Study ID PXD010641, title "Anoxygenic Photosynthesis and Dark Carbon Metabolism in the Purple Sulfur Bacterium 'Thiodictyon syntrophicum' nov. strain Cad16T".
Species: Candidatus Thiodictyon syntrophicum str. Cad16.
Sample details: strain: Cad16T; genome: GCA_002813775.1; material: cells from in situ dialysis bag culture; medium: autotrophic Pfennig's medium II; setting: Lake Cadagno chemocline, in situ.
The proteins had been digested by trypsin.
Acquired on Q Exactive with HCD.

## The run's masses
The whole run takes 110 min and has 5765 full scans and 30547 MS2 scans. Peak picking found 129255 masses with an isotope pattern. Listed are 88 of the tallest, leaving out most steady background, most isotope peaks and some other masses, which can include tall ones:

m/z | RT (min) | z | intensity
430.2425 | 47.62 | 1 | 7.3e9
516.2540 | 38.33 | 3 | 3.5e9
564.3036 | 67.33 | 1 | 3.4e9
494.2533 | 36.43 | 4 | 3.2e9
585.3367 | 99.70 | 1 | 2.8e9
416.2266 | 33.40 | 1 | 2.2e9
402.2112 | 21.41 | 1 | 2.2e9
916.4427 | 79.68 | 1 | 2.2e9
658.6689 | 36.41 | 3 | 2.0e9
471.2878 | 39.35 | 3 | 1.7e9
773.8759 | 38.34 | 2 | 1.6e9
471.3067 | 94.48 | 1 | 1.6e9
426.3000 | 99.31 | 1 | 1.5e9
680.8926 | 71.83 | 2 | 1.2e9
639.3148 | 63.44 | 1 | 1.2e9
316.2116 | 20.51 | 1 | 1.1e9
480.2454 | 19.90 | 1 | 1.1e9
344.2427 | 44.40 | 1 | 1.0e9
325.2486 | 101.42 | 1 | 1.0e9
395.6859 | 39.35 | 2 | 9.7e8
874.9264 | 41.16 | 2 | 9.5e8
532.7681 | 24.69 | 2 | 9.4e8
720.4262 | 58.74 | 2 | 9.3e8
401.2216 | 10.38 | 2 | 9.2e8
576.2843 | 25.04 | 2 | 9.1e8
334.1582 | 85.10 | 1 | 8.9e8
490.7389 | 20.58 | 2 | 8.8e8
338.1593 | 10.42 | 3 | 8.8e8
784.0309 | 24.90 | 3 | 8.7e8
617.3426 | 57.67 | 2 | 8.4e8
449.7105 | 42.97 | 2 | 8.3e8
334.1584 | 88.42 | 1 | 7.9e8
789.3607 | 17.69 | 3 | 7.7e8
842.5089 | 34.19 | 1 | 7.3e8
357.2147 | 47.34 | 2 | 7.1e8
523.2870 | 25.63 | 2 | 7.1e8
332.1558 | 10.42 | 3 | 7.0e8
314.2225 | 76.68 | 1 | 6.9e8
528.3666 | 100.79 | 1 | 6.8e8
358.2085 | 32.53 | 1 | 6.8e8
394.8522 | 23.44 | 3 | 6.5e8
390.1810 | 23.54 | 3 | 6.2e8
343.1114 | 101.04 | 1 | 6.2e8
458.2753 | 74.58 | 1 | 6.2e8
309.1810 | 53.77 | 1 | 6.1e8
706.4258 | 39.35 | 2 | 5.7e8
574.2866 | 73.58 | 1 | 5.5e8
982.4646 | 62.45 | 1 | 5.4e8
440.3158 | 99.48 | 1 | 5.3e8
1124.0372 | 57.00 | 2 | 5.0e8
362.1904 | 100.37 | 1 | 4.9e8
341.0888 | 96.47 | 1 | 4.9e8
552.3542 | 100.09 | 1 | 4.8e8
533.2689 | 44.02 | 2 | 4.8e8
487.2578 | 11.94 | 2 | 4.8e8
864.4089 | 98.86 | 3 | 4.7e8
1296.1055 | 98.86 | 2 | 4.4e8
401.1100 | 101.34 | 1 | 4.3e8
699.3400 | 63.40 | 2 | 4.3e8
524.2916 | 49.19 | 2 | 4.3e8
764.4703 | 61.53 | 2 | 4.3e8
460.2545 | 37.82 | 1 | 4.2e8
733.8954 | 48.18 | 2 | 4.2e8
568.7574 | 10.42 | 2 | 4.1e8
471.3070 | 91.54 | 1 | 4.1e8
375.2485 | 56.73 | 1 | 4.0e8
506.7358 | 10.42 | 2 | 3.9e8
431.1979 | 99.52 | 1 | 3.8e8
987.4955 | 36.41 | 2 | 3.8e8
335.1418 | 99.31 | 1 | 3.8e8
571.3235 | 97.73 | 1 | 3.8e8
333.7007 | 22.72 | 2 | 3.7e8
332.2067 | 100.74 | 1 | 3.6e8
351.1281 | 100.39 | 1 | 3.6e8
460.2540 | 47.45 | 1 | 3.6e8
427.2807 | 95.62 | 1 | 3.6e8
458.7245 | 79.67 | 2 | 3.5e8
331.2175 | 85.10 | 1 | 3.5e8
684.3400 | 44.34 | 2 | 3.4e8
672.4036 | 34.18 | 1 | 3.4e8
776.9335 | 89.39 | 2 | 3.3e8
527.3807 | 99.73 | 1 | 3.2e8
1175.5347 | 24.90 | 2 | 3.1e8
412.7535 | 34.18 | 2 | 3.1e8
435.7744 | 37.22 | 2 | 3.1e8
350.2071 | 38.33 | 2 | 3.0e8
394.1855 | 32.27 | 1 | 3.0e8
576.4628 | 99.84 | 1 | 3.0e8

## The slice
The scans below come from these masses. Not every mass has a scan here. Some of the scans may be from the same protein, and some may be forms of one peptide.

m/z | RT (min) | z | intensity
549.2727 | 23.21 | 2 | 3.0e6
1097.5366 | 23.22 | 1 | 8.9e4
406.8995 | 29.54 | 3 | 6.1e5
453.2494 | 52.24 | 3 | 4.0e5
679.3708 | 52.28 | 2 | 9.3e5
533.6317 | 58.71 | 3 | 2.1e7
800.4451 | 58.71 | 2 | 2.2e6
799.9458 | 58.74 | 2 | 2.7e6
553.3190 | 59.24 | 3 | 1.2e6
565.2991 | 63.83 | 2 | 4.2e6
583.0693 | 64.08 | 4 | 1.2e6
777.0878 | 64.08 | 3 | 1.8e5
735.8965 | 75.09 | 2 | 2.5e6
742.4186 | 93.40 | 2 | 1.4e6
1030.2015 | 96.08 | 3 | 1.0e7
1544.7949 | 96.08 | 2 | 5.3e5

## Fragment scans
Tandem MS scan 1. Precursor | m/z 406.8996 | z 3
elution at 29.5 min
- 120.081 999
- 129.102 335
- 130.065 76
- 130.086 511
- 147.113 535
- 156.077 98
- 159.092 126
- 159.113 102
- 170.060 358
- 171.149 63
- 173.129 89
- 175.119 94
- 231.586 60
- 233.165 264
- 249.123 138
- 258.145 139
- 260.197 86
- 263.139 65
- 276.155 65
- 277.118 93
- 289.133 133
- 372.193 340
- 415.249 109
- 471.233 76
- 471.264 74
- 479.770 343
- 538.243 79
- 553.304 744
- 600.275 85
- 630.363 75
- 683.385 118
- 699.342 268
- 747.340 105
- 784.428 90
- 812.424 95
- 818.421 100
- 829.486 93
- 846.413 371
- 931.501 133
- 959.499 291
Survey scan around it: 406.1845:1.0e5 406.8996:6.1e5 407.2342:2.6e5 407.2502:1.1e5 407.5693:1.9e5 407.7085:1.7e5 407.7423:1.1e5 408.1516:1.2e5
Sequences that fit:
1. IFEANREVIK 90%
From: Potassium binding protein Kbp (THSYN_22290, A0A2K8UCZ6, Candidatus Thiodictyon)
Assignments: immonium F 120.081, y1-H2O 129.102, y1-NH3 130.086, y1 147.113, a2 233.165, int FE-CO 249.123, y2 260.197, int FE 277.118, b3-H2O 372.193, y7(2+) 415.249, int EANR 471.233, y8(2+) 479.770, y9(2+) 553.304, y7 829.486, a8 931.501, b8 959.499

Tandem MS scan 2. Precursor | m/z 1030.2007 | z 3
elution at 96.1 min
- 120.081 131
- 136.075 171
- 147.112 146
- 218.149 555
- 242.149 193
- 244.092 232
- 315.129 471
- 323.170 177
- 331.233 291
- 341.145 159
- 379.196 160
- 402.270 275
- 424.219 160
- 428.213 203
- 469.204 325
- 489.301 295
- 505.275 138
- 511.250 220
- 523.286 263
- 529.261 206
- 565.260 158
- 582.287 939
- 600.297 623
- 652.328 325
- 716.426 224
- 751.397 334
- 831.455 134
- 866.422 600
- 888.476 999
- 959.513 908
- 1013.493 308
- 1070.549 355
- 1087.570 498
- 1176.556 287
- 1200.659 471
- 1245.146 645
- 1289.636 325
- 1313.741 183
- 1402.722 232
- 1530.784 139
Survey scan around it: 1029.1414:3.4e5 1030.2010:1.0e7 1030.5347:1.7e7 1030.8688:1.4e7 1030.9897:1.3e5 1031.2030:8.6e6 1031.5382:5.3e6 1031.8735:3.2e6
Sequences that fit:
1. ADQLTAPPQTVEVDFYIIQAGDNLSAIAK 99%
From: Potassium binding protein Kbp (THSYN_22290, A0A2K8UCZ6, Candidatus Thiodictyon)
Assignments: immonium F 120.081, immonium Y 136.075, y1 147.112, y2 218.149, int QL 242.149, int DQ 244.092, b3 315.129, int PPQ 323.170, y3 331.233, y4 402.270, int FYI 424.219, b4 428.213, y5 489.301, b5-H2O 511.250, int PPQTV 523.286, b5 529.261, b6-H2O 582.287, b6 600.297, int PPQTVE 652.328, y7 716.426, y8 831.455, y9 888.476, y10 959.513, y11-NH3 1070.549, y11 1087.570, y12 1200.659, y23(2+) 1245.146, y13 1313.741

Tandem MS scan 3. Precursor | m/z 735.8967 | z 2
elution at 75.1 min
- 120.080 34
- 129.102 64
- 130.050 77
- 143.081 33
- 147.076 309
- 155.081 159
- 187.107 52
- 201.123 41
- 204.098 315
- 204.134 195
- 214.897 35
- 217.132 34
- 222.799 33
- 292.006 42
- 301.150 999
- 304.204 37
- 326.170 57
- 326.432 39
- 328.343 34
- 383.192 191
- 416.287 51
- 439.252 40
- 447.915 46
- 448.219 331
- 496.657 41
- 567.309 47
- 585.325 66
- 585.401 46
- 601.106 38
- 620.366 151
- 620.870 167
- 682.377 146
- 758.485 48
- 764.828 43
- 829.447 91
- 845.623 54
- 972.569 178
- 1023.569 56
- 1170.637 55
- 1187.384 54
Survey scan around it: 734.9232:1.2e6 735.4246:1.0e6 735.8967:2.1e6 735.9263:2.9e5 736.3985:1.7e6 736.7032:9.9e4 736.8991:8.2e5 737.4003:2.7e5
Sequences that fit:
1. EVIKDPDLIFPGQ 99%
From: Potassium binding protein Kbp (THSYN_22290, A0A2K8UCZ6, Candidatus Thiodictyon)
Assignments: immonium F 120.080, y1-NH3 130.050, y1 147.076, int PG 155.081, a2 201.123, y2 204.098, y3 301.150, int PDL 326.170, int PDLI 439.252, y4 448.219, b5-H2O 567.309, b5 585.325, b6 682.377, b9 1023.569, b10 1170.637

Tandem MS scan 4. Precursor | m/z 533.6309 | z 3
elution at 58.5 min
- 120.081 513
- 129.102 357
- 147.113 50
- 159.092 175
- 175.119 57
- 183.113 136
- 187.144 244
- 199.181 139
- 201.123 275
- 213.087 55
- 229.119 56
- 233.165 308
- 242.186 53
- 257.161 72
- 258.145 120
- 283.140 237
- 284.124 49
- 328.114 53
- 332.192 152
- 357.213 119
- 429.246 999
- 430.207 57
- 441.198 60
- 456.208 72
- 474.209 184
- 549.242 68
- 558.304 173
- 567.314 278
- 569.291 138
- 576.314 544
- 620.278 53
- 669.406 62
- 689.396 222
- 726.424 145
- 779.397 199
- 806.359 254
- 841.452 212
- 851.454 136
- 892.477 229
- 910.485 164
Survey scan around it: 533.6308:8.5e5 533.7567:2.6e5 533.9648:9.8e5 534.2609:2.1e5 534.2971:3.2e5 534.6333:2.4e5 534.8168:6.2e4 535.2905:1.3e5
Against scan 3, the neutral mass is about 128.09 Da heavier. Shifted by that mass: scan 3's y2 to 332.192 (y3 here), y3 to 429.246 (y4 here), y4 to 576.314 (y5 here).
Sequences that fit:
1. EVIKDPDLIFPGQK 90%
From: Potassium binding protein Kbp (THSYN_22290, A0A2K8UCZ6, Candidatus Thiodictyon)
Assignments: immonium F 120.081, y1-H2O 129.102, y1 147.113, a2 201.123, int DP 213.087, b2 229.119, int IK 242.186, y2-H2O 257.161, y2-NH3 258.145, int PGQ 283.140, int DPD 328.114, y3 332.192, int IKD 357.213, y4 429.246, int FPGQ 430.207, int DPDL 441.198, int KDPD 456.208, b5-H2O 567.314, y5 576.314, y6 689.396, b7-H2O 779.397, b8-H2O 892.477, b8 910.485

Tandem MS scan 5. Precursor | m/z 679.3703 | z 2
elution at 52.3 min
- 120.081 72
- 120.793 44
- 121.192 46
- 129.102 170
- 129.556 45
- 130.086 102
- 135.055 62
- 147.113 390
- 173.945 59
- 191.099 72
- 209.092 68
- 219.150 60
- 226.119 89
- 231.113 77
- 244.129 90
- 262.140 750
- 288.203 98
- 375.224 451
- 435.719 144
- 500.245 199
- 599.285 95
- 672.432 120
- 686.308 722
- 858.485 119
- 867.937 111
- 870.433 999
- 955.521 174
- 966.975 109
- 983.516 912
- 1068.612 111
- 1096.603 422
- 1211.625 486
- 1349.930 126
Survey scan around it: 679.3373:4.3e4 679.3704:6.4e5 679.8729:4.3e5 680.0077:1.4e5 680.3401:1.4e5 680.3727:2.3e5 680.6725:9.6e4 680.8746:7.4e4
Sequences that fit:
1. RLDDADLAIIDK 99%
From: Ribose-phosphate pyrophosphokinase (prs, A0A2K8UGQ2, Candidatus Thiodictyon)
Assignments: y1-H2O 129.102, y1-NH3 130.086, y1 147.113, y2-H2O 244.129, y2 262.140, y3 375.224, b8(2+) 435.719, b4 500.245, y6 672.432, b6 686.308, y8 858.485, b8 870.433, a9 955.521, b9 983.516, a10 1068.612, b10 1096.603, b11 1211.625

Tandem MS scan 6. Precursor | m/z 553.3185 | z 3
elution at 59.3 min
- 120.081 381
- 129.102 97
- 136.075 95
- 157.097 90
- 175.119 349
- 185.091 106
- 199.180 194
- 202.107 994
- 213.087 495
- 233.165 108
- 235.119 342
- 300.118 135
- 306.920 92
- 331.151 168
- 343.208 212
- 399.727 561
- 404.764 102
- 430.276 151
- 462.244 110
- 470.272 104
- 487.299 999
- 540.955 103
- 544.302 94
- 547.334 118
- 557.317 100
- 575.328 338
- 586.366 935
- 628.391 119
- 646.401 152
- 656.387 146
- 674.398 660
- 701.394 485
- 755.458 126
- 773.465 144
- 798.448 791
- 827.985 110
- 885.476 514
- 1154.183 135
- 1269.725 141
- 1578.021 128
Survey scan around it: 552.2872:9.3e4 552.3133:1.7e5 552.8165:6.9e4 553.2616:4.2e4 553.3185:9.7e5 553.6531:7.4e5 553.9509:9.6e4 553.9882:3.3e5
Sequences that fit:
1. HPNLIVVSPDVGGVVR 99%
From: Ribose-phosphate pyrophosphokinase (prs, A0A2K8UGQ2, Candidatus Thiodictyon)
Assignments: int VG-CO 129.102, int VG 157.097, y1 175.119, int SP 185.091, int PD 213.087, b2 235.119, int SPD 300.118, b3-H2O 331.151, y8(2+) 399.727, y4 430.276, b4 462.244, y5-NH3 470.272, y5 487.299, a5 547.334, b5-H2O 557.317, b5 575.328, y6 586.366, a6 646.401, b6-H2O 656.387, b6 674.398, y7 701.394, b7-H2O 755.458, b7 773.465, y8 798.448, y9 885.476

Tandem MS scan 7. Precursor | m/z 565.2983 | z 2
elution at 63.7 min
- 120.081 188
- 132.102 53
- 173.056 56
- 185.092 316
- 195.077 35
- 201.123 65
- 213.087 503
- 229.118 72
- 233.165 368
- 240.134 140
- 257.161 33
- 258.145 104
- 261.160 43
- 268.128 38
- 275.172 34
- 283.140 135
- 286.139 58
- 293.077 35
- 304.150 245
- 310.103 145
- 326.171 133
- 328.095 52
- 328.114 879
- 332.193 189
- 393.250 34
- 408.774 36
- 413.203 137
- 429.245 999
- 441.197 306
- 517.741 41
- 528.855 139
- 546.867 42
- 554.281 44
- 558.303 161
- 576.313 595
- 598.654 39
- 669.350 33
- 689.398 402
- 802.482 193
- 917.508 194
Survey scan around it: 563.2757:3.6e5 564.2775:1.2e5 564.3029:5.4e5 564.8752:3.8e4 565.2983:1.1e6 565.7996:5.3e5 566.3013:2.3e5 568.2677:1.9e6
Compared with scan 4, this peptide measures about 469.29 Da lighter. Shared peaks include that scan's y3, y4, y5 and y6. Shifted by that mass: that scan's b8 to 441.197 (b4 here).
Sequences that fit:
1. DPDLIFPGQK 99%
From: Potassium binding protein Kbp (THSYN_22290, A0A2K8UCZ6, Candidatus Thiodictyon)
Assignments: immonium F 120.081, a2 185.092, b2-H2O 195.077, int DL-CO 201.123, b2 213.087, int DL 229.118, int IF-CO 233.165, y2-H2O 257.161, y2-NH3 258.145, int IF 261.160, y2 275.172, int PGQ 283.140, b3-H2O 310.103, int PDL 326.171, b3 328.114, y3 332.193, a4 413.203, y4 429.245, b4 441.197, b5 554.281, y5 576.313, y6 689.398, y7 802.482, y8 917.508

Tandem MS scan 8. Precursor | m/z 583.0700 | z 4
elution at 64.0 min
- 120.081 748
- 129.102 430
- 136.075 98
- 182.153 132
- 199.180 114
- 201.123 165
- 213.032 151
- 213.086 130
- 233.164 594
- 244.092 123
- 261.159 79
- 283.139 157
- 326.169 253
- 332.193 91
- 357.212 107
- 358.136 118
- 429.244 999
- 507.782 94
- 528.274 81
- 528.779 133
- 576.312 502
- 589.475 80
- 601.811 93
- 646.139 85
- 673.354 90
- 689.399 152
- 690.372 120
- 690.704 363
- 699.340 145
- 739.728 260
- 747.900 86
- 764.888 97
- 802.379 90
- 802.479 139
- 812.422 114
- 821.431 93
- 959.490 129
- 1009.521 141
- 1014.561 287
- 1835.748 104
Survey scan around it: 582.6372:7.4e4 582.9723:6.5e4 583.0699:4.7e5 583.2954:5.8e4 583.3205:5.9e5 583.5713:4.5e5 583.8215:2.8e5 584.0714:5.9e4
Compared with scan 4, the neutral mass is about 730.38 Da heavier. Recurring here: scan 4's y3, y4, y5 and y6. Shifted by that mass: that scan's b2 to 959.490 (b8 here).
Sequences that fit:
1. IFEANREVIKDPDLIFPGQK 90%
From: Potassium binding protein Kbp (THSYN_22290, A0A2K8UCZ6, Candidatus Thiodictyon)
Assignments: immonium F 120.081, y1-H2O 129.102, int DP 213.086, a2 233.164, b2 261.159, int PGQ 283.139, int PDL 326.169, y3 332.193, int IKD 357.212, y4 429.244, y9(2+) 507.782, b9-NH3(2+) 528.274, y5 576.312, y6 689.399, y18(3+) 690.372, y7 802.479, b14-NH3(2+) 812.422, b8 959.490, y9 1014.561

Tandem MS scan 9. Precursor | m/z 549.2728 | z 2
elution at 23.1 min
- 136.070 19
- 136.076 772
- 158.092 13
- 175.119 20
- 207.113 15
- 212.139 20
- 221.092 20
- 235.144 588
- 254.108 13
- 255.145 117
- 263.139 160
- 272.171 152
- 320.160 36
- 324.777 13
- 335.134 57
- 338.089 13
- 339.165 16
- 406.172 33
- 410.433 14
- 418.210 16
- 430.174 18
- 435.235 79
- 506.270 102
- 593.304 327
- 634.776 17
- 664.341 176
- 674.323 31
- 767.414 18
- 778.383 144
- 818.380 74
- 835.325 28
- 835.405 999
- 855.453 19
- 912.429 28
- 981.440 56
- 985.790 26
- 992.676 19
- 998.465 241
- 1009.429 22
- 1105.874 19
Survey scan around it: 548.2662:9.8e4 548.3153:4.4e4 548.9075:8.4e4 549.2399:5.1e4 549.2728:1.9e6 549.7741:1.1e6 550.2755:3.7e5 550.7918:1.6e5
Sequences that fit:
1. VYGNASAYPR 99%
From: Potassium binding protein Kbp (THSYN_22290, A0A2K8UCZ6, Candidatus Thiodictyon)
Assignments: immonium Y 136.076, y1-NH3 158.092, y1 175.119, int YG 221.092, a2 235.144, y2-NH3 255.145, b2 263.139, y2 272.171, b3 320.160, int YGN 335.134, int YGNA 406.172, y8(2+) 418.210, y3 435.235, y4 506.270, y5 593.304, y6 664.341, y7 778.383, y8-NH3 818.380, y8 835.405, y9-NH3 981.440, y9 998.465

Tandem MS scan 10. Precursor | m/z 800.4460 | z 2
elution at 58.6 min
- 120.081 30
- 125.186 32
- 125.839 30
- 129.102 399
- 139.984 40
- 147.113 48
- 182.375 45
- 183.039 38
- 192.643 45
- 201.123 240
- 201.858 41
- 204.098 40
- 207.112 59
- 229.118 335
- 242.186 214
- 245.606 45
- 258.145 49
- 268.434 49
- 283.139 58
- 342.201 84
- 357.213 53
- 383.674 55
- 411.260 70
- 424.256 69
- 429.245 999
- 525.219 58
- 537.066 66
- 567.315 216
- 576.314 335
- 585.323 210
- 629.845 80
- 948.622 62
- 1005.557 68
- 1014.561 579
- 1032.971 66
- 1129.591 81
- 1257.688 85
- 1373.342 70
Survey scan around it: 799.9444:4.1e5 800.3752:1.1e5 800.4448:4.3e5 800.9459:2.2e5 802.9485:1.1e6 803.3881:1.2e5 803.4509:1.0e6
Sequences that fit:
1. EVIKDPDLIFPGQK via the M+1 peak 99%
From: Potassium binding protein Kbp (THSYN_22290, A0A2K8UCZ6, Candidatus Thiodictyon)
Assignments: immonium F 120.081, y1-H2O 129.102, y1 147.113, a2 201.123, b2 229.118, int IK 242.186, y2-NH3 258.145, int PGQ 283.139, b3 342.201, int IKD 357.213, y4 429.245, b5-H2O 567.315, y5 576.314, b5 585.323, b9-H2O 1005.557, y9 1014.561, y10 1129.591, y11 1257.688

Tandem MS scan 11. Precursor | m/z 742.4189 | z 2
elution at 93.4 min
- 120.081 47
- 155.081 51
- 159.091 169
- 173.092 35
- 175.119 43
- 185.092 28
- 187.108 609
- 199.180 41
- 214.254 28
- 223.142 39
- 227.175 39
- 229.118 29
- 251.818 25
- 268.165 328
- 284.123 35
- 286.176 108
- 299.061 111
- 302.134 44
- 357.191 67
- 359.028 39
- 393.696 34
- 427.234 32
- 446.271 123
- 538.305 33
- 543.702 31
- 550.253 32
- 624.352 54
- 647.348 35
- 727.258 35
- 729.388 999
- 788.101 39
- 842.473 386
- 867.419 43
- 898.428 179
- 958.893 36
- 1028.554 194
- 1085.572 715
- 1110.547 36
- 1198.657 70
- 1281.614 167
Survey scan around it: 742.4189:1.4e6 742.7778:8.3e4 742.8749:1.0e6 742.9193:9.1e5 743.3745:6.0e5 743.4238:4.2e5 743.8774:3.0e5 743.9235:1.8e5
Sequences that fit:
1. ATLLGWLPADLTGR 99%
From: Magnesium protoporphyrin IX methyltransferase (THSYN_31415, A0A2K8UIN1, Candidatus Thiodictyon)
Assignments: b2-H2O 155.081, immonium W 159.091, b2 173.092, y1 175.119, int LL-CO 199.180, int LL 227.175, int DL 229.118, b3-H2O 268.165, int PAD 284.123, b3 286.176, int LGW 357.191, y4 446.271, b6-H2O 624.352, y7 729.388, y8 842.473, y9 1028.554, y10 1085.572, y11 1198.657

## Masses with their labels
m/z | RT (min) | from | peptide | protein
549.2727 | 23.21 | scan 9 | VYGNASAYPR | Potassium binding protein Kbp (A0A2K8UCZ6)
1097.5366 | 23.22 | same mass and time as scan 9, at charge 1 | VYGNASAYPR | Potassium binding protein Kbp (A0A2K8UCZ6)
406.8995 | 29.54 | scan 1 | IFEANREVIK | Potassium binding protein Kbp (A0A2K8UCZ6)
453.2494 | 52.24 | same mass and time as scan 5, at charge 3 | RLDDADLAIIDK | prs
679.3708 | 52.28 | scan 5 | RLDDADLAIIDK | prs
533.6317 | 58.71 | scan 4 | EVIKDPDLIFPGQK | Potassium binding protein Kbp (A0A2K8UCZ6)
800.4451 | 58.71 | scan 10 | EVIKDPDLIFPGQK via the M+1 peak | Potassium binding protein Kbp (A0A2K8UCZ6)
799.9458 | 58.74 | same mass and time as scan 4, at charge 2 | EVIKDPDLIFPGQK | Potassium binding protein Kbp (A0A2K8UCZ6)
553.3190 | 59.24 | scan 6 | HPNLIVVSPDVGGVVR | prs
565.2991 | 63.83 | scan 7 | DPDLIFPGQK | Potassium binding protein Kbp (A0A2K8UCZ6)
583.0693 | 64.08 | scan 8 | IFEANREVIKDPDLIFPGQK | Potassium binding protein Kbp (A0A2K8UCZ6)
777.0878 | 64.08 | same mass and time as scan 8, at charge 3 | IFEANREVIKDPDLIFPGQK | Potassium binding protein Kbp (A0A2K8UCZ6)
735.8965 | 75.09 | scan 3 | EVIKDPDLIFPGQ | Potassium binding protein Kbp (A0A2K8UCZ6)
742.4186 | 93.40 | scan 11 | ATLLGWLPADLTGR | Magnesium protoporphyrin IX methyltransferase (A0A2K8UIN1)
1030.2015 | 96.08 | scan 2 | ADQLTAPPQTVEVDFYIIQAGDNLSAIAK | Potassium binding protein Kbp (A0A2K8UCZ6)
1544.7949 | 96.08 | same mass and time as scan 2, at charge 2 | ADQLTAPPQTVEVDFYIIQAGDNLSAIAK | Potassium binding protein Kbp (A0A2K8UCZ6)

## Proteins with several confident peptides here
- Scans 1, 2, 3, 4, 7, 8, 9 and 10: 7 peptides of Potassium binding protein Kbp (THSYN_22290, A0A2K8UCZ6, Candidatus Thiodictyon). These scans cover residues 78-106 and 108-137 of its 145 residues.
- Scans 5 and 6: 2 peptides of Ribose-phosphate pyrophosphokinase (prs, A0A2K8UGQ2, Candidatus Thiodictyon). These scans cover residues 163-178 and 185-196 of its 317 residues.